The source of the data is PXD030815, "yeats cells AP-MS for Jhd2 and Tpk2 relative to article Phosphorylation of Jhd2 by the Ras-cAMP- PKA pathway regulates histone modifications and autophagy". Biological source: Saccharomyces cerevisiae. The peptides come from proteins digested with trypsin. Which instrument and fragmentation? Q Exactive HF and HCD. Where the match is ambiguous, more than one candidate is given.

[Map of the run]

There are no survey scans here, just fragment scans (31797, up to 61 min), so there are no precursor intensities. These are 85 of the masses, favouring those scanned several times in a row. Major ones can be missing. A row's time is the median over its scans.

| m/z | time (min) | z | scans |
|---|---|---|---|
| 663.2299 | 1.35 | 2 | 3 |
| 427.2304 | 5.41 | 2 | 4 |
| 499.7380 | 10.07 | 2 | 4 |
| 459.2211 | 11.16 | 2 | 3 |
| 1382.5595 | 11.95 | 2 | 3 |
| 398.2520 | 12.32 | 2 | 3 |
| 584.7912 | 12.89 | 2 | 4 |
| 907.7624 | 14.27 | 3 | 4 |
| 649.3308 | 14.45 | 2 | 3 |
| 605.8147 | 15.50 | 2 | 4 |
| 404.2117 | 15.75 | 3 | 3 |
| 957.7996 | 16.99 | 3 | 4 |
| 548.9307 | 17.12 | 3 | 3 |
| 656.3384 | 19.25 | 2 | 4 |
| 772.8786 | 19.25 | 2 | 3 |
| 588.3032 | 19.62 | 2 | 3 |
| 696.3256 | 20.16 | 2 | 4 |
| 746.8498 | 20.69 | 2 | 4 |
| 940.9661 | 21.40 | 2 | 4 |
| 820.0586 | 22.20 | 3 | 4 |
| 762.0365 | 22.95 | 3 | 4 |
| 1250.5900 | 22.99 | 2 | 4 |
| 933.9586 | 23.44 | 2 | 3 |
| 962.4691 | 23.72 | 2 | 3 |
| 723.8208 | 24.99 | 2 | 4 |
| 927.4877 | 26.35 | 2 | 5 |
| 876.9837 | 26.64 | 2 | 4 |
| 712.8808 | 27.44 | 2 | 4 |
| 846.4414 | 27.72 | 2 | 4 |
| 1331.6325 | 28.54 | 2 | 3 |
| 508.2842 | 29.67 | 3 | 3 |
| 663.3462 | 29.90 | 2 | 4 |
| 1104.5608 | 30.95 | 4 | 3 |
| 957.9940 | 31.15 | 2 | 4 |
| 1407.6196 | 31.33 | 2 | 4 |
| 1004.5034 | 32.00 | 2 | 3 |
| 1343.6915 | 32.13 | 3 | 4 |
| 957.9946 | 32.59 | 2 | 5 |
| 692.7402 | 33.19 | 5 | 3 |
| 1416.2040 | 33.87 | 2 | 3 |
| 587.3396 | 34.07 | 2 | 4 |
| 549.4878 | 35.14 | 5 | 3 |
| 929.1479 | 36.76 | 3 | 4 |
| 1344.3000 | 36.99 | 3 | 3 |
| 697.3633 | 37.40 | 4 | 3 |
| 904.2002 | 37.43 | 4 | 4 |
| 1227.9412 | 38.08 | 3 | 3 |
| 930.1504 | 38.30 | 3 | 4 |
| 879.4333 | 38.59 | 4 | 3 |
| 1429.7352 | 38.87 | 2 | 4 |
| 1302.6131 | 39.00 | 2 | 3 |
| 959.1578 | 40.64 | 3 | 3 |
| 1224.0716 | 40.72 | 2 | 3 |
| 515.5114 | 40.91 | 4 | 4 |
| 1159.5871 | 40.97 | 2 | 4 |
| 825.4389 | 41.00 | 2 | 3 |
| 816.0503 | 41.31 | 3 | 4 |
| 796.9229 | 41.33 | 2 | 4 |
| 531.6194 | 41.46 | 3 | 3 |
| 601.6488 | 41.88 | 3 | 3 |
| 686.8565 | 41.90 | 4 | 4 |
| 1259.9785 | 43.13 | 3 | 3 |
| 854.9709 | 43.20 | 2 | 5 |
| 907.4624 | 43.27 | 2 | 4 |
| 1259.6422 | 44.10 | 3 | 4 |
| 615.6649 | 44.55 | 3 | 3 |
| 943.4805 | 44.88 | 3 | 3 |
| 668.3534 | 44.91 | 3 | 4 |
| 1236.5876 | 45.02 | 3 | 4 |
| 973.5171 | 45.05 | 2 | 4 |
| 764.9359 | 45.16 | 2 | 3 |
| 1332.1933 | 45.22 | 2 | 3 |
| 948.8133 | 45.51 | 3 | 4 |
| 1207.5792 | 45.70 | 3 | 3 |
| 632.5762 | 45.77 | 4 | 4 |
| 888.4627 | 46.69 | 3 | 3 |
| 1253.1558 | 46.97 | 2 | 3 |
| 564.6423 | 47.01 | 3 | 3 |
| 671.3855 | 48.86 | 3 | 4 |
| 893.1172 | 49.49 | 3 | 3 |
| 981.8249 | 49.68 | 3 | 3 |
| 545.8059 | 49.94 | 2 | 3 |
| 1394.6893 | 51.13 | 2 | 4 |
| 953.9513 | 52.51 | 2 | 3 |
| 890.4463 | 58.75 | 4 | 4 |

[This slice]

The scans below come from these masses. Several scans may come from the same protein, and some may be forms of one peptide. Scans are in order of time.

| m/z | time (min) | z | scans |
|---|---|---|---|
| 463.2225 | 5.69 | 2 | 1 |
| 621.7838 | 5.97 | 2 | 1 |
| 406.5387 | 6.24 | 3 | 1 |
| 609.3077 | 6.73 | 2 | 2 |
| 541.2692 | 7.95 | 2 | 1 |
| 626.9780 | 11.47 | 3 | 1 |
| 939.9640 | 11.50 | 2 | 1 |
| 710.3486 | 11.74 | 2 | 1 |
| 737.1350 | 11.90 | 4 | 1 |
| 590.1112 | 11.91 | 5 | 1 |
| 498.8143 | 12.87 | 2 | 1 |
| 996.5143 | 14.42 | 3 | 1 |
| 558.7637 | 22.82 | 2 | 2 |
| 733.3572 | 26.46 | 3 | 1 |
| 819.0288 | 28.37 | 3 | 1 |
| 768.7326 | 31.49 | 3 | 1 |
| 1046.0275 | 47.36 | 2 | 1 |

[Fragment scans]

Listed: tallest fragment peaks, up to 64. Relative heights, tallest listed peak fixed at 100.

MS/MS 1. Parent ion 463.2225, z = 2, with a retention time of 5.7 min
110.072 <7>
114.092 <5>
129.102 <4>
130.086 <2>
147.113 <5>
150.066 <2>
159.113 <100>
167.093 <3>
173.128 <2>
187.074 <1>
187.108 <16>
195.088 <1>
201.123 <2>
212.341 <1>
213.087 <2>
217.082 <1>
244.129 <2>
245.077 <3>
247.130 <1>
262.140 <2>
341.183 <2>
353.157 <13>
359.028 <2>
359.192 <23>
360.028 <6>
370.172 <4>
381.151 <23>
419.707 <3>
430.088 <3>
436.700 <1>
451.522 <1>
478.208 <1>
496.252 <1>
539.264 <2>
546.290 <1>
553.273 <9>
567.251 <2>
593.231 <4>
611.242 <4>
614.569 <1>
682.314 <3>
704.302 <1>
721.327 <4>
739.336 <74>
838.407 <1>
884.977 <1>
Candidates:
1. SVGEGHPDK	almost certain, 99%
Protein: S-adenosylmethionine synthase 1 (SAM1, P10659) (or a close relative)
Fragment assignments:
147.113 y(1)
262.140 y(2)
359.192 y(3)
496.252 y(4)
553.273 y(5)
682.314 y(6)
739.336 y(7)
370.172 y(7)++
838.407 y(8)
419.707 y(8)++
187.108 b(2)
244.129 b(3)
567.251 b(6)
129.102 y(1)-H2O
130.086 y(1)-NH3
341.183 y(3)-H2O
721.327 y(7)-H2O
159.113 a(2)
167.093 internal GH-CO
195.088 internal GH
213.087 internal PD
381.151 internal GEGH
110.072 H immonium

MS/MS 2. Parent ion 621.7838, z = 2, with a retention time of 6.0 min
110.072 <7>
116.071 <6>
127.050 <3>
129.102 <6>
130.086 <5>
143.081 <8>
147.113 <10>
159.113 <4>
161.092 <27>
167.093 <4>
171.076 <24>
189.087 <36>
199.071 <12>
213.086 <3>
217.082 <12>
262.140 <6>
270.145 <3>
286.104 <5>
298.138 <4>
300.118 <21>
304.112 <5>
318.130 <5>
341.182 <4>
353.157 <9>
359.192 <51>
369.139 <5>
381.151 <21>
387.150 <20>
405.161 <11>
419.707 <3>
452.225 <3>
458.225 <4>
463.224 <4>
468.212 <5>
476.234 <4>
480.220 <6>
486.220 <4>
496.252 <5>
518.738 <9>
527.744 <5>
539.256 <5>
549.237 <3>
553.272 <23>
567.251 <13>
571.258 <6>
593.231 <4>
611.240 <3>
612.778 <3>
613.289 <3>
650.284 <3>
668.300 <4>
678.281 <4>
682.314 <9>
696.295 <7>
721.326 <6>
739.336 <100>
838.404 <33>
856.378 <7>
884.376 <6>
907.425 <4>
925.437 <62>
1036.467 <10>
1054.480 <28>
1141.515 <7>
Compared with scan 1, this peptide measures about 317.12 Da heavier. Shared peaks include scan 1's y(2), y(3), y(4), y(5), y(6), y(7), y(8) and y(8)++. Moved by the same mass: that scan's b(6) to 884.376 (b(9) here).
Candidates:
1. TSESVGEGHPDK	almost certain, 99%
Protein: S-adenosylmethionine synthase 1 (SAM1, P10659) (or a close relative)
Fragment assignments:
147.113 y(1)
262.140 y(2)
359.192 y(3)
496.252 y(4)
553.272 y(5)
682.314 y(6)
739.336 y(7)
838.404 y(8)
419.707 y(8)++
925.437 y(9)
463.224 y(9)++
1054.480 y(10)
527.744 y(10)++
1141.515 y(11)
571.258 y(11)++
189.087 b(2)
318.130 b(3)
405.161 b(4)
884.376 b(9)
129.102 y(1)-H2O
130.086 y(1)-NH3
341.182 y(3)-H2O
721.326 y(7)-H2O
907.425 y(9)-H2O
1036.467 y(10)-H2O
518.738 y(10)-H2O++
171.076 b(2)-H2O
300.118 b(3)-H2O
387.150 b(4)-H2O
486.220 b(5)-H2O
161.092 a(2)
856.378 a(9)
612.778 precursor-H2O++
199.071 internal SE-H2O
213.086 internal PD
217.082 internal SE
286.104 internal SES-H2O
304.112 internal SES
381.151 internal GEGH
110.072 H immonium

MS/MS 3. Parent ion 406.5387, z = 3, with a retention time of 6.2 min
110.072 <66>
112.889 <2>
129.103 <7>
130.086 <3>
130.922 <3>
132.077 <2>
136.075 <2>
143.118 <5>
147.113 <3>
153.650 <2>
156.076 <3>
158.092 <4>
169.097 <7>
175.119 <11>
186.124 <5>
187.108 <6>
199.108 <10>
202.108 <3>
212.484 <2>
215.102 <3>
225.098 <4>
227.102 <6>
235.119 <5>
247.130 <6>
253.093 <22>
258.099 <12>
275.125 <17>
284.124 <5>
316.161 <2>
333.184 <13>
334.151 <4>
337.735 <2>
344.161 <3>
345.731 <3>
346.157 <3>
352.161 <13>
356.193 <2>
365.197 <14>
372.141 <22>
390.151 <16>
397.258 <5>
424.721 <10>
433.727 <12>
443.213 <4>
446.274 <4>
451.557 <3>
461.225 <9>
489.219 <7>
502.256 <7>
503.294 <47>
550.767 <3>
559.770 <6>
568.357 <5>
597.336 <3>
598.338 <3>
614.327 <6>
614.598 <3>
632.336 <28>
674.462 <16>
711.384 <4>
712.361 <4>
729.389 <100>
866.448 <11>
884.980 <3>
Candidates:
1. VDHHPEGLSAR	almost certain, 99%
Protein: Probable proteasome subunit alpha type-7 (PRE10, P21242)
Fragment assignments:
175.119 y(1)
333.184 y(3)
446.274 y(4)
503.294 y(5)
632.336 y(6)
729.389 y(7)
365.197 y(7)++
866.448 y(8)
433.727 y(8)++
502.256 y(9)++
559.770 y(10)++
215.102 b(2)
352.161 b(3)
489.219 b(4)
443.213 b(8)++
158.092 y(1)-NH3
316.161 y(3)-NH3
614.327 y(6)-H2O
711.384 y(7)-H2O
712.361 y(7)-NH3
356.193 y(7)-H2O++
424.721 y(8)-H2O++
550.767 y(10)-H2O++
334.151 b(3)-H2O
187.108 a(2)
461.225 a(4)
199.108 internal PE-CO
225.098 internal DH-CO
227.102 internal PE
235.119 internal HP
247.130 internal HH-CO
253.093 internal DH
275.125 internal HH
284.124 internal PEG
390.151 internal DHH
110.072 H immonium

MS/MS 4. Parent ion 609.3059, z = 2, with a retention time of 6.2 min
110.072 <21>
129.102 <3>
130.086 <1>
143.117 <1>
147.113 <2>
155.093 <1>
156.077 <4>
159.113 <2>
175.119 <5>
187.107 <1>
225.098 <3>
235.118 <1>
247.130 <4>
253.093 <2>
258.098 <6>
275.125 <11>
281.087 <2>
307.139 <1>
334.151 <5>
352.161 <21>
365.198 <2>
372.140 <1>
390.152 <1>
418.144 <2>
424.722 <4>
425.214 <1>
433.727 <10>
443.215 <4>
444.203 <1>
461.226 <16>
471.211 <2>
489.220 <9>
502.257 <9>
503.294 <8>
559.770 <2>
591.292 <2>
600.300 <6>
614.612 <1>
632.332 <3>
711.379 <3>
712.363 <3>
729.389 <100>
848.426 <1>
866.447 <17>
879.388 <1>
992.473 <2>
The same neutral mass as scan 3, at another charge and at about the same time. Recurring here: scan 3's y(5), y(6), y(7), y(7)++, y(8), y(8)++, y(9)++ and y(10)++.
Candidates:
1. VDHHPEGLSAR	almost certain, 99%
Protein: Probable proteasome subunit alpha type-7 (PRE10, P21242)
Fragment assignments:
175.119 y(1)
503.294 y(5)
632.332 y(6)
729.389 y(7)
365.198 y(7)++
866.447 y(8)
433.727 y(8)++
502.257 y(9)++
559.770 y(10)++
352.161 b(3)
489.220 b(4)
443.215 b(8)++
711.379 y(7)-H2O
712.363 y(7)-NH3
424.722 y(8)-H2O++
425.214 y(8)-NH3++
334.151 b(3)-H2O
471.211 b(4)-H2O
187.107 a(2)
461.226 a(4)
600.300 precursor-H2O++
225.098 internal DH-CO
235.118 internal HP
247.130 internal HH-CO
253.093 internal DH
275.125 internal HH
390.152 internal DHH
110.072 H immonium

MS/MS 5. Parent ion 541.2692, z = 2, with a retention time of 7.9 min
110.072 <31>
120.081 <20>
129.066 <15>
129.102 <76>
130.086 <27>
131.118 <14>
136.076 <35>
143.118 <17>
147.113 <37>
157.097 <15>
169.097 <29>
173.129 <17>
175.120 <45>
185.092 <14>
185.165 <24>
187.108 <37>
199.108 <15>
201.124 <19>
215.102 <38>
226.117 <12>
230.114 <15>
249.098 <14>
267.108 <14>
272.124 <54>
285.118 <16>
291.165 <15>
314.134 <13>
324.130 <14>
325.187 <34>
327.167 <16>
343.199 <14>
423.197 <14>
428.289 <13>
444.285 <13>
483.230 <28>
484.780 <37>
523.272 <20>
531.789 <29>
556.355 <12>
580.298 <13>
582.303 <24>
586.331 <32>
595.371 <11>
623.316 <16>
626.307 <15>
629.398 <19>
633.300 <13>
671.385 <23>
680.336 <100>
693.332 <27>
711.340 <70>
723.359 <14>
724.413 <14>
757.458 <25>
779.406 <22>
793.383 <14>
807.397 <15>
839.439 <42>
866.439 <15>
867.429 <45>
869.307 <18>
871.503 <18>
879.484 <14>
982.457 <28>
Candidates:
1. GASSVGGGAFSGK	almost certain, 99%
Protein: S-adenosylmethionine synthase 1 (SAM1, P10659) (or a close relative)
Fragment assignments:
147.113 y(1)
291.165 y(3)
623.316 y(7)
680.336 y(8)
779.406 y(9)
866.439 y(10)
129.066 b(2)
129.102 y(1)-H2O
130.086 y(1)-NH3
187.108 y(2)-NH3
285.118 b(4)-H2O
120.081 F immonium

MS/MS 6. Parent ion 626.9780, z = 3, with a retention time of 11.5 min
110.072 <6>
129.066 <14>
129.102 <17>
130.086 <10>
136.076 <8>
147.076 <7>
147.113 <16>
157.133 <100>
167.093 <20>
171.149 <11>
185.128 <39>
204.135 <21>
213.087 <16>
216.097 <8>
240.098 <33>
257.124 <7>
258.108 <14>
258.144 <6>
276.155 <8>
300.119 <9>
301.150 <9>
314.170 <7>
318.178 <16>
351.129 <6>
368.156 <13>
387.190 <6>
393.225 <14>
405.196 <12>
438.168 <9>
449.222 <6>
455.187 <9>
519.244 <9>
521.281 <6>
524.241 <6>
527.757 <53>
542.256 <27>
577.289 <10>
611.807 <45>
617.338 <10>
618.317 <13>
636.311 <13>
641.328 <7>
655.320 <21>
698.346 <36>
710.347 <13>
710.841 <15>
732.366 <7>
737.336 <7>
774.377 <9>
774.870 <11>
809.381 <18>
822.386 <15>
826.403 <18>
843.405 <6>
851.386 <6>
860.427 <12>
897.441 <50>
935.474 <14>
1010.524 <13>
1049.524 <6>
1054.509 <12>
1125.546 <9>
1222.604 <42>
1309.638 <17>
Candidates:
1. AIEQQSPDIAQGVHEEK	almost certain, 99%
Protein: S-adenosylmethionine synthase 1 (SAM1, P10659)
Fragment assignments:
147.113 y(1)
276.155 y(2)
405.196 y(3)
542.256 y(4)
641.328 y(5)
698.346 y(6)
826.403 y(7)
897.441 y(8)
449.222 y(8)++
1010.524 y(9)
1125.546 y(10)
1222.604 y(11)
611.807 y(11)++
1309.638 y(12)
655.320 y(12)++
185.128 b(2)
314.170 b(3)
129.102 y(1)-H2O
130.086 y(1)-NH3
258.144 y(2)-H2O
387.190 y(3)-H2O
524.241 y(4)-H2O
809.381 y(7)-NH3
710.347 y(13)-H2O++
710.841 y(13)-NH3++
774.377 y(14)-H2O++
774.870 y(14)-NH3++
851.386 b(8)-H2O
157.133 a(2)
213.087 internal PD
216.097 internal QS
240.098 internal EQ-H2O
257.124 internal QQ
258.108 internal EQ
300.119 internal SPD
110.072 H immonium

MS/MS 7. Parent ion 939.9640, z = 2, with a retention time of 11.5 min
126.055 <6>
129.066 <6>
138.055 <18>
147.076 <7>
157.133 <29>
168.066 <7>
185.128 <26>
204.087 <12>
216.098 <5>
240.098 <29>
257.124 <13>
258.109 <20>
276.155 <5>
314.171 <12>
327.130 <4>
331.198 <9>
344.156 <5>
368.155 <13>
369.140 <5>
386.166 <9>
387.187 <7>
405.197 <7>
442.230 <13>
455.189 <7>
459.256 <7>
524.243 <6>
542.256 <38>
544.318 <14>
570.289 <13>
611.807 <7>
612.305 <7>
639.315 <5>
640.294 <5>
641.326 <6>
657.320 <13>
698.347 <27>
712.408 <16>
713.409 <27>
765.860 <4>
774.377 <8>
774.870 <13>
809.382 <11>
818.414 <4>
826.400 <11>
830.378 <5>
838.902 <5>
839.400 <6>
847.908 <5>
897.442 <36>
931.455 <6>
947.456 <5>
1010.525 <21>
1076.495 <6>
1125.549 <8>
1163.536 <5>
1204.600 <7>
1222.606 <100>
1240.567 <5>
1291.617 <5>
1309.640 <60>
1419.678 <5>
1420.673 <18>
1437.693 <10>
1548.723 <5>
The same neutral mass as scan 6, in a different charge state and at about the same time. Shared peaks include scan 6's y(6), y(7), y(8), y(9), y(10), y(11), y(11)++ and y(12).
Candidates:
1. AIEQQSPDIAQGVHEEK	almost certain, 99%
Protein: S-adenosylmethionine synthase 1 (SAM1, P10659)
Fragment assignments:
276.155 y(2)
405.197 y(3)
542.256 y(4)
641.326 y(5)
698.347 y(6)
826.400 y(7)
897.442 y(8)
1010.525 y(9)
1125.549 y(10)
1222.606 y(11)
611.807 y(11)++
1309.640 y(12)
1437.693 y(13)
847.908 y(15)++
185.128 b(2)
314.171 b(3)
442.230 b(4)
570.289 b(5)
657.320 b(6)
387.187 y(3)-H2O
524.243 y(4)-H2O
809.382 y(7)-NH3
1204.600 y(11)-H2O
1291.617 y(12)-H2O
1419.678 y(13)-H2O
1420.673 y(13)-NH3
1548.723 y(14)-NH3
774.377 y(14)-H2O++
774.870 y(14)-NH3++
838.902 y(15)-H2O++
639.315 b(6)-H2O
640.294 b(6)-NH3
157.133 a(2)
931.455 precursor-NH3++
216.098 internal QS
240.098 internal EQ-H2O
257.124 internal QQ
258.109 internal EQ
344.156 internal QQS
368.155 internal EQQ-H2O
386.166 internal EQQ
612.305 y(11)++ M+1
839.400 y(15)-H2O++ M+1

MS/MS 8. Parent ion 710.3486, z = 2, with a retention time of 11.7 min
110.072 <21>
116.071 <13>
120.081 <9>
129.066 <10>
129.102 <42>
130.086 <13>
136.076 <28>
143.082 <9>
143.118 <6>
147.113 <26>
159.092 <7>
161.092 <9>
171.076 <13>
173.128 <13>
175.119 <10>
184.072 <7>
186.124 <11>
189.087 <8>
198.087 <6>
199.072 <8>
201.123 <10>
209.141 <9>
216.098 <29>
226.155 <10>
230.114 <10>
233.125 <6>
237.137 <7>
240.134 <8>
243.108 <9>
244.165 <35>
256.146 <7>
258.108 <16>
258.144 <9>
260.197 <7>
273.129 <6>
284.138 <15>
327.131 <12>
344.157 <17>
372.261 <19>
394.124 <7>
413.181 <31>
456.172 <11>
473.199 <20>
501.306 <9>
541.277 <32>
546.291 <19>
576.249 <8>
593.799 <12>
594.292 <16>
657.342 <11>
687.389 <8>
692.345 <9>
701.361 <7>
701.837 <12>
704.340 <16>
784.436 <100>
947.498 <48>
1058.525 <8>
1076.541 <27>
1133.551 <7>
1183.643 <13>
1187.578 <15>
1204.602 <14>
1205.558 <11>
Candidates:
1. TNQEYPWEKPK	almost certain, 99%
Protein: S-adenosylmethionine synthase 1 (SAM1, P10659)
Fragment assignments:
147.113 y(1)
244.165 y(2)
372.261 y(3)
501.306 y(4)
687.389 y(5)
784.436 y(6)
947.498 y(7)
1076.541 y(8)
1204.602 y(9)
216.098 b(2)
344.157 b(3)
473.199 b(4)
129.102 y(1)-H2O
130.086 y(1)-NH3
226.155 y(2)-H2O
1058.525 y(8)-H2O
1187.578 y(9)-NH3
593.799 y(9)-H2O++
594.292 y(9)-NH3++
198.087 b(2)-H2O
199.072 b(2)-NH3
327.131 b(3)-NH3
456.172 b(4)-NH3
701.837 precursor-NH3++
230.114 internal QE-CO
240.134 internal EK-H2O
243.108 internal NQ
256.146 internal PW-CO
258.108 internal QE
258.144 internal EK
284.138 internal PW
413.181 internal PWE
541.277 internal PWEK
576.249 internal EYPW
136.076 Y immonium
159.092 W immonium

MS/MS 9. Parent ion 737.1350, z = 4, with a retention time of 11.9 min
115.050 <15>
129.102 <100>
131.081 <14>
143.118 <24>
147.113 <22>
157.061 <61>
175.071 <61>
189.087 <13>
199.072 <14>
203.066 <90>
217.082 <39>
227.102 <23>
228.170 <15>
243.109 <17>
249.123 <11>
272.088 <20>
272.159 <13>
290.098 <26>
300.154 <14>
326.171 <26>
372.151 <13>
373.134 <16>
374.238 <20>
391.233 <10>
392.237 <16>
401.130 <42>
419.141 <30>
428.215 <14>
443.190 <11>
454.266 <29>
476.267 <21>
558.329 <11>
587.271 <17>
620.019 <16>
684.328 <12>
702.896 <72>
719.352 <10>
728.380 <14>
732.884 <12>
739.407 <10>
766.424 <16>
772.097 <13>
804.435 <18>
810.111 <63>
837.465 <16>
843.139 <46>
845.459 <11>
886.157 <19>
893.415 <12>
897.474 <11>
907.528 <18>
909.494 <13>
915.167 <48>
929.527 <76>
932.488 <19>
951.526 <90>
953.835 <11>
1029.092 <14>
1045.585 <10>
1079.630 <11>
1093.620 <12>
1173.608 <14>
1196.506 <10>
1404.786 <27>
Candidates:
1. SDSEVNQEAKPEVKPEVKPETHINLK	almost certain, 99%
Protein: Ubiquitin-like protein SMT3 (SMT3, Q12306)
Fragment assignments:
147.113 y(1)
374.238 y(3)
951.526 y(8)
476.267 y(8)++
1079.630 y(9)
1404.786 y(12)
702.896 y(12)++
929.527 y(16)++
620.019 y(16)+++
1029.092 y(18)++
1093.620 y(19)++
772.097 y(20)+++
810.111 y(21)+++
843.139 y(22)+++
886.157 y(23)+++
915.167 y(24)+++
203.066 b(2)
290.098 b(3)
419.141 b(4)
129.102 y(1)-H2O
272.088 b(3)-H2O
401.130 b(4)-H2O
175.071 a(2)
732.884 precursor-NH3++++
189.087 internal SE-CO
199.072 internal SE-H2O
217.082 internal SE
227.102 internal PE
228.170 internal VK
243.109 internal NQ
326.171 internal PEV
372.151 internal NQE
443.190 internal NQEA
454.266 internal KPEV

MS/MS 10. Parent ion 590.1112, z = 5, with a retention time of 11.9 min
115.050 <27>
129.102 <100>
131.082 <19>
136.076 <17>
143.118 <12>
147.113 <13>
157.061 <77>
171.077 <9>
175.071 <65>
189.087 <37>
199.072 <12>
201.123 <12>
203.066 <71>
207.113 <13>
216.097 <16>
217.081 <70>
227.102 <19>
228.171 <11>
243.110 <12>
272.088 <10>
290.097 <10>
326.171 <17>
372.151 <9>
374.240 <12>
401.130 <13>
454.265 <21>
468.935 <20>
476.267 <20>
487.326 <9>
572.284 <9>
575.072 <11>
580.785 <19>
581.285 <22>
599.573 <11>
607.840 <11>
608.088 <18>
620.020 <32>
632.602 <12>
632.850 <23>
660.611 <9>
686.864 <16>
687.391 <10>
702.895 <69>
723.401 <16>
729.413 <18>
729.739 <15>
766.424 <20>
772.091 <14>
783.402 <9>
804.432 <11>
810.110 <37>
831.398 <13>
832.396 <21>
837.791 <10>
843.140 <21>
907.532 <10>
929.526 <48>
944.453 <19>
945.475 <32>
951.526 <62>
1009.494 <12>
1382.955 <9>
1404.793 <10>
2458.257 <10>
Candidates:
1. SDSEVNQEAKPEVKPEVKPETHINLK isolated at M+1	highly likely, 90%
Protein: Ubiquitin-like protein SMT3 (SMT3, Q12306)
Fragment assignments:
147.113 y(1)
374.240 y(3)
487.326 y(4)
951.526 y(8)
476.267 y(8)++
1404.793 y(12)
702.895 y(12)++
468.935 y(12)+++
929.526 y(16)++
620.020 y(16)+++
729.413 y(19)+++
772.091 y(20)+++
810.110 y(21)+++
843.140 y(22)+++
203.066 b(2)
290.097 b(3)
129.102 y(1)-H2O
272.088 b(3)-H2O
401.130 b(4)-H2O
175.071 a(2)
326.171 internal PEV
372.151 internal NQE
454.265 internal KPEV

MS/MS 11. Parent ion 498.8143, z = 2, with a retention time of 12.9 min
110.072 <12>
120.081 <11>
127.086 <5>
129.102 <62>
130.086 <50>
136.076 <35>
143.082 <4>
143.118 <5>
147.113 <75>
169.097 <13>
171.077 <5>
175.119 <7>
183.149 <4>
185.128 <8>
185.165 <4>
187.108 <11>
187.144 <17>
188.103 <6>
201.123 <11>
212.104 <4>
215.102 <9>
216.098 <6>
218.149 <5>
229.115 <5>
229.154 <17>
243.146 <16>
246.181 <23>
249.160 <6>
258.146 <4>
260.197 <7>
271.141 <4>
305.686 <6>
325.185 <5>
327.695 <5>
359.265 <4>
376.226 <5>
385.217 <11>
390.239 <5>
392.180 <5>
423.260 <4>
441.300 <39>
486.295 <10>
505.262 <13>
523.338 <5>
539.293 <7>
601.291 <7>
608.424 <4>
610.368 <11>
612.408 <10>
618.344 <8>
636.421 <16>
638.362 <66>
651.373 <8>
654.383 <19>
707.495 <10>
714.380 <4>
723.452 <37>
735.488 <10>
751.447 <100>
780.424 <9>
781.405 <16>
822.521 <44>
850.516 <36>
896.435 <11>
Candidates:
1. DLRPGVLVK	almost certain, 99%
Protein: S-adenosylmethionine synthase 1 (SAM1, P10659) (or a close relative)
Fragment assignments:
147.113 y(1)
246.181 y(2)
359.265 y(3)
612.408 y(6)
441.300 y(8)++
229.115 b(2)
385.217 b(3)
539.293 b(5)
638.362 b(6)
751.447 b(7)
376.226 b(7)++
850.516 b(8)
129.102 y(1)-H2O
130.086 y(1)-NH3
229.154 y(2)-NH3
201.123 a(2)
610.368 a(6)
723.452 a(7)
822.521 a(8)

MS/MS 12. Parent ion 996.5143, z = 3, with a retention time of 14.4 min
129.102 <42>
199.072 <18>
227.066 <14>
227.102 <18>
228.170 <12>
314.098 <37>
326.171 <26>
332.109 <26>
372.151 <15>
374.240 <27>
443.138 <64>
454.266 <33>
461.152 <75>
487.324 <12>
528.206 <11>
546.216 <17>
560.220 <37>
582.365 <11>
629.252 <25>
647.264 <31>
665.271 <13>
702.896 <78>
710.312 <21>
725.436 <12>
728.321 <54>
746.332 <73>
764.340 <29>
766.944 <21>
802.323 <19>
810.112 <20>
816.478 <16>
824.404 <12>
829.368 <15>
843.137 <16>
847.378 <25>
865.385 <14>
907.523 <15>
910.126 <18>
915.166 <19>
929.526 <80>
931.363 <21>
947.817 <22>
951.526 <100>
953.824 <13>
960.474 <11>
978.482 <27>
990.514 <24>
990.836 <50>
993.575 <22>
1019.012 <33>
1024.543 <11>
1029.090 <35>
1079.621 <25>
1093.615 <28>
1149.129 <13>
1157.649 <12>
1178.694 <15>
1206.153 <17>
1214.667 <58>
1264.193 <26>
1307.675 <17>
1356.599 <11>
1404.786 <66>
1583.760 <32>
Compared with scan 9, this peptide measures about 42.01 Da heavier. Recurring here: scan 9's y(8), y(9), y(12), y(12)++, y(16)++, y(18)++, y(19)++ and y(24)+++. Moved by the same mass: that scan's b(3) to 332.109, b(4) to 461.152.
Candidates:
1. [Acetyl]-SDSEVNQEAKPEVKPEVKPETHINLK	almost certain, 99%
Protein: Ubiquitin-like protein SMT3 (SMT3, Q12306)
Fragment assignments:
374.240 y(3)
487.324 y(4)
725.436 y(6)
951.526 y(8)
1079.621 y(9)
1178.694 y(10)
1404.786 y(12)
702.896 y(12)++
766.944 y(13)++
816.478 y(14)++
929.526 y(16)++
993.575 y(17)++
1029.090 y(18)++
1093.615 y(19)++
1157.649 y(20)++
1214.667 y(21)++
1264.193 y(22)++
915.166 y(24)+++
332.109 b(3)
461.152 b(4)
560.220 b(5)
802.323 b(7)
931.363 b(8)
1356.599 b(12)
1583.760 b(14)
1019.012 b(18)++
129.102 y(1)-H2O
1149.129 y(20)-NH3++
1206.153 y(21)-NH3++
227.066 b(2)-H2O
314.098 b(3)-H2O
443.138 b(4)-H2O
990.514 precursor-H2O+++
990.836 precursor-NH3+++
227.102 internal PE
228.170 internal VK
326.171 internal PEV
372.151 internal NQE
454.266 internal KPEV

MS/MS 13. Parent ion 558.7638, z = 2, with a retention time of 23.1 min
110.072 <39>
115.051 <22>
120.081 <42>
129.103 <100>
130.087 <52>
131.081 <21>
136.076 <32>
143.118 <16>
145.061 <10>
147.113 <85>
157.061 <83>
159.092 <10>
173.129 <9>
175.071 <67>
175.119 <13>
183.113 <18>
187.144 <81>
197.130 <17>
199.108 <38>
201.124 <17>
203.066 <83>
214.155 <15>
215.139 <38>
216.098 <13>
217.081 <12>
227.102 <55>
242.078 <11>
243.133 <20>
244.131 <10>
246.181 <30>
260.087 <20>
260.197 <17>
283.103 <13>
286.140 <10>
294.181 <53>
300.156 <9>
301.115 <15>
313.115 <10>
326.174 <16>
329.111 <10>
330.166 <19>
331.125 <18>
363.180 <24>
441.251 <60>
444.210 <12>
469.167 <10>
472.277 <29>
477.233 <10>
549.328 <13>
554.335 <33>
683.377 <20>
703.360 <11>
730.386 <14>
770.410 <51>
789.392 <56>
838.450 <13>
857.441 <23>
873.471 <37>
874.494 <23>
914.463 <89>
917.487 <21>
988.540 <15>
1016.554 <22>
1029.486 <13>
Candidates:
1. SDGSSEIFFK	almost certain, 99%
Protein: Ubiquitin-like protein SMT3 (SMT3, Q12306)
Fragment assignments:
147.113 y(1)
294.181 y(2)
441.251 y(3)
554.335 y(4)
683.377 y(5)
770.410 y(6)
857.441 y(7)
914.463 y(8)
1029.486 y(9)
203.066 b(2)
260.087 b(3)
129.103 y(1)-H2O
130.087 y(1)-NH3
242.078 b(3)-H2O
329.111 b(4)-H2O
175.071 a(2)
330.166 internal SEI
477.233 internal SEIF
120.081 F immonium

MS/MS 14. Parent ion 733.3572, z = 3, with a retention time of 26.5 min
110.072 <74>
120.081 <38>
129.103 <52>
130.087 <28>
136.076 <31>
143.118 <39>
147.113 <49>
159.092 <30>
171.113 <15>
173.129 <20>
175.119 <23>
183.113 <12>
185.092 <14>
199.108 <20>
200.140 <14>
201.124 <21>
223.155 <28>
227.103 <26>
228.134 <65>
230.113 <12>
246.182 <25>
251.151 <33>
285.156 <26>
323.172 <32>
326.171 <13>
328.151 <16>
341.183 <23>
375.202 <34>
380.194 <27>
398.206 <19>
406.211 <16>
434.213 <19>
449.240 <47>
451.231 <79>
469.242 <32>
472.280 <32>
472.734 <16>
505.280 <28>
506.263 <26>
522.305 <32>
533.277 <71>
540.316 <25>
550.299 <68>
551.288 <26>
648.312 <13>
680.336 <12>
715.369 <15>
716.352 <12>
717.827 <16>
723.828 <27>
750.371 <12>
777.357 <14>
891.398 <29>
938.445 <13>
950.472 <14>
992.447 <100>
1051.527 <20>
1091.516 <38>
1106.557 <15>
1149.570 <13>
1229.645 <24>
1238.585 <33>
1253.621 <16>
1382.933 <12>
Candidates:
1. HLAVVDDGHFISC[Carbamidomethyl]SNDGLIK isolated at M+1	about even, 60%
Protein: Protein DOA1 (DOA1, P36037), if the peptide is right
Fragment assignments:
147.113 y(1)
1106.557 y(10)
1253.621 y(11)
938.445 y(17)++
251.151 b(2)
750.371 b(7)
472.734 b(9)++
1091.516 b(10)
129.103 y(1)-H2O
130.087 y(1)-NH3
223.155 a(2)
110.072 H immonium
120.081 F immonium

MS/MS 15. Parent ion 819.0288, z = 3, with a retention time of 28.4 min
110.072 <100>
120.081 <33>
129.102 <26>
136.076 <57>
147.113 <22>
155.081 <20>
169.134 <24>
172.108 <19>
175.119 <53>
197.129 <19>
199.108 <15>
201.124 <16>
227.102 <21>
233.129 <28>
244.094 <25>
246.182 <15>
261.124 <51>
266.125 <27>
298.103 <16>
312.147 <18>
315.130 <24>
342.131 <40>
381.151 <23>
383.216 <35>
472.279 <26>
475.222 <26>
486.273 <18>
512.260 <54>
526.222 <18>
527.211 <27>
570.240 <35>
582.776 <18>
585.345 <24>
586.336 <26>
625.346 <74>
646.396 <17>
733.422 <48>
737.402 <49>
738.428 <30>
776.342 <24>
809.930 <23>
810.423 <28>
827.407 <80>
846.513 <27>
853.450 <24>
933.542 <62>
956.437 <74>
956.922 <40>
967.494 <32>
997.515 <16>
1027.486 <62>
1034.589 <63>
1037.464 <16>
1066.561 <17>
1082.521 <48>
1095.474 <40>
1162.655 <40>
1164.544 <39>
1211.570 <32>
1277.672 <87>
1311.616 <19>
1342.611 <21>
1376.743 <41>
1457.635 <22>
Candidates:
1. QADQTPEDLDMEDNDIIEAHR	almost certain, 99%
Protein: Ubiquitin-like protein SMT3 (SMT3, Q12306)
Fragment assignments:
175.119 y(1)
383.216 y(3)
512.260 y(4)
625.346 y(5)
738.428 y(6)
853.450 y(7)
967.494 y(8)
1082.521 y(9)
1211.570 y(10)
1342.611 y(11)
1457.635 y(12)
776.342 y(20)+++
315.130 b(3)
298.103 b(3)-NH3
526.222 b(5)-H2O
527.211 b(5)-NH3
172.108 a(2)
342.131 internal PED
570.240 internal PEDLD
110.072 H immonium

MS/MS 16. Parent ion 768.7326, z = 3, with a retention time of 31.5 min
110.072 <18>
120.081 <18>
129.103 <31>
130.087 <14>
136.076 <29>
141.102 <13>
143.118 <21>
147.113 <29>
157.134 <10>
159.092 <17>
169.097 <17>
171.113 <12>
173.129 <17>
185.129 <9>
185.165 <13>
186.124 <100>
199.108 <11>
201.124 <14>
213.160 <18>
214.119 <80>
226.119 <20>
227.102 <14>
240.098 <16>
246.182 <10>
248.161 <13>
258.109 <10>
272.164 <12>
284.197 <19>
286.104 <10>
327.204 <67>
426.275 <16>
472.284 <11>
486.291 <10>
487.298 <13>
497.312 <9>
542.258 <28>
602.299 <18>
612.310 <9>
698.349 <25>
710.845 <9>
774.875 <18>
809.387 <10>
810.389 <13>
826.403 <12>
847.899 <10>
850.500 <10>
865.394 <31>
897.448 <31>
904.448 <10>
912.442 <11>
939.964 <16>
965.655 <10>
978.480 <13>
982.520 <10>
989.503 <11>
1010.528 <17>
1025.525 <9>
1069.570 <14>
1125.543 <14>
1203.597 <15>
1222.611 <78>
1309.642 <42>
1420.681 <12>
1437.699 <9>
Relative to scan 7, this peptide measures about 425.26 Da heavier. Shared peaks include scan 7's y(6), y(7), y(8), y(9), y(11), y(12), y(13) and y(15)++.
Candidates:
1. NVLVAIEQQSPDIAQGVHEEK	almost certain, 99%
Protein: S-adenosylmethionine synthase 1 (SAM1, P10659)
Fragment assignments:
147.113 y(1)
542.258 y(4)
698.349 y(6)
826.403 y(7)
897.448 y(8)
1010.528 y(9)
1222.611 y(11)
1309.642 y(12)
1437.699 y(13)
847.899 y(15)++
904.448 y(16)++
939.964 y(17)++
989.503 y(18)++
214.119 b(2)
327.204 b(3)
426.275 b(4)
497.312 b(5)
129.103 y(1)-H2O
130.087 y(1)-NH3
809.387 y(7)-NH3
1420.681 y(13)-NH3
710.845 y(13)-NH3++
774.875 y(14)-NH3++
186.124 a(2)
143.118 internal VA-CO
157.134 internal AI-CO
171.113 internal VA
185.129 internal AI
185.165 internal VL-CO
213.160 internal VL
240.098 internal EQ-H2O
258.109 internal EQ
284.197 internal LVA
110.072 H immonium

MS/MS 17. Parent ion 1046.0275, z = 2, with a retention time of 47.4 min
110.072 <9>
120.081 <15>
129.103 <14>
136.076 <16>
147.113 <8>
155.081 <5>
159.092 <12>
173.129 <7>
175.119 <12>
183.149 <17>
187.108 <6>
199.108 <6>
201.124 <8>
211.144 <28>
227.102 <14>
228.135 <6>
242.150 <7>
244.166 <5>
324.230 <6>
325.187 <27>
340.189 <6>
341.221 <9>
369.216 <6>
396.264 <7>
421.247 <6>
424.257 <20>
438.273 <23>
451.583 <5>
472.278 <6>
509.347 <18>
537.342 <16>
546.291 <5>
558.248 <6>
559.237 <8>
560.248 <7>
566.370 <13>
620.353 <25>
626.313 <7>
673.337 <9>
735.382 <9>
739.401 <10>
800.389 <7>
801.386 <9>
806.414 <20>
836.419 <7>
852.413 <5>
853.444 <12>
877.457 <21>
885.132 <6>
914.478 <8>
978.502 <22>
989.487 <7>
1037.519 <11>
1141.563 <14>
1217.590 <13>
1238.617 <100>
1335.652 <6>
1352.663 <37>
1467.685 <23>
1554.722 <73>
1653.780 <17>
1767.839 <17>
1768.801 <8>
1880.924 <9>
Candidates:
1. LPINVSDNPYTAADNFLAR	almost certain, 99%
Protein: Protein DOA1 (DOA1, P36037)
Fragment assignments:
175.119 y(1)
620.353 y(5)
735.382 y(6)
806.414 y(7)
877.457 y(8)
978.502 y(9)
1141.563 y(10)
1238.617 y(11)
1352.663 y(12)
1467.685 y(13)
1554.722 y(14)
1653.780 y(15)
1767.839 y(16)
1880.924 y(17)
989.487 y(18)++
211.144 b(2)
324.230 b(3)
438.273 b(4)
537.342 b(5)
739.401 b(7)
853.444 b(8)
1335.652 y(12)-NH3
421.247 b(4)-NH3
836.419 b(8)-NH3
183.149 a(2)
509.347 a(5)
1037.519 precursor-NH3++
187.108 internal VS
228.135 internal IN
325.187 internal PIN
424.257 internal PINV
626.313 internal PINVSD
120.081 F immonium
136.076 Y immonium

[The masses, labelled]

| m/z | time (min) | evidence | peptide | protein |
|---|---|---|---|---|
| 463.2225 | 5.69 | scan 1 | SVGEGHPDK | SAM1 (or a close relative) |
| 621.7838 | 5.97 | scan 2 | TSESVGEGHPDK | SAM1 (or a close relative) |
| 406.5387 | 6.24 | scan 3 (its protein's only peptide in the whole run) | VDHHPEGLSAR | PRE10 (rests on one peptide) |
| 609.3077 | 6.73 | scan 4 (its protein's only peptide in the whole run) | VDHHPEGLSAR | PRE10 (rests on one peptide) |
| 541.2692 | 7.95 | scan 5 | GASSVGGGAFSGK | SAM1 (or a close relative) |
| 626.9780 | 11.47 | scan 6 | AIEQQSPDIAQGVHEEK | SAM1 |
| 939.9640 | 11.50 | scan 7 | AIEQQSPDIAQGVHEEK | SAM1 |
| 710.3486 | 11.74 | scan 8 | TNQEYPWEKPK | SAM1 |
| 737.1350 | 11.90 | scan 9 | SDSEVNQEAKPEVKPEVKPETHINLK | SMT3 |
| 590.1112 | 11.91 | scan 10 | SDSEVNQEAKPEVKPEVKPETHINLK isolated at M+1 | SMT3 |
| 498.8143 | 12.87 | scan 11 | DLRPGVLVK | SAM1 (or a close relative) |
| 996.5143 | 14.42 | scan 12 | [Acetyl]-SDSEVNQEAKPEVKPEVKPETHINLK | SMT3 |
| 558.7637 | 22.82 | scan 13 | SDGSSEIFFK | SMT3 |
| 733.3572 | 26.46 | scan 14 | HLAVVDDGHFISC[Carbamidomethyl]SNDGLIK isolated at M+1 (uncertain) | DOA1, if the peptide is right |
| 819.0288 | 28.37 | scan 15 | QADQTPEDLDMEDNDIIEAHR | SMT3 |
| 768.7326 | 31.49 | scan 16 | NVLVAIEQQSPDIAQGVHEEK | SAM1 |
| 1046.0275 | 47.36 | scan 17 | LPINVSDNPYTAADNFLAR | DOA1 |

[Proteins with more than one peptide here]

- Scans 1, 2, 5, 6, 7, 8, 11 and 16: 7 peptides of S-adenosylmethionine synthase 1 (SAM1, P10659). These scans cover residues 8-19, 92-112, 260-272, 341-349 and 368-378 of its 382 residues. 4 of the peptides could also come from a close relative.
- Scans 9, 10, 12, 13 and 15: 3 peptides of Ubiquitin-like protein SMT3 (SMT3, Q12306). These scans cover residues 2-27, 29-38 and 73-93 of its 101 residues.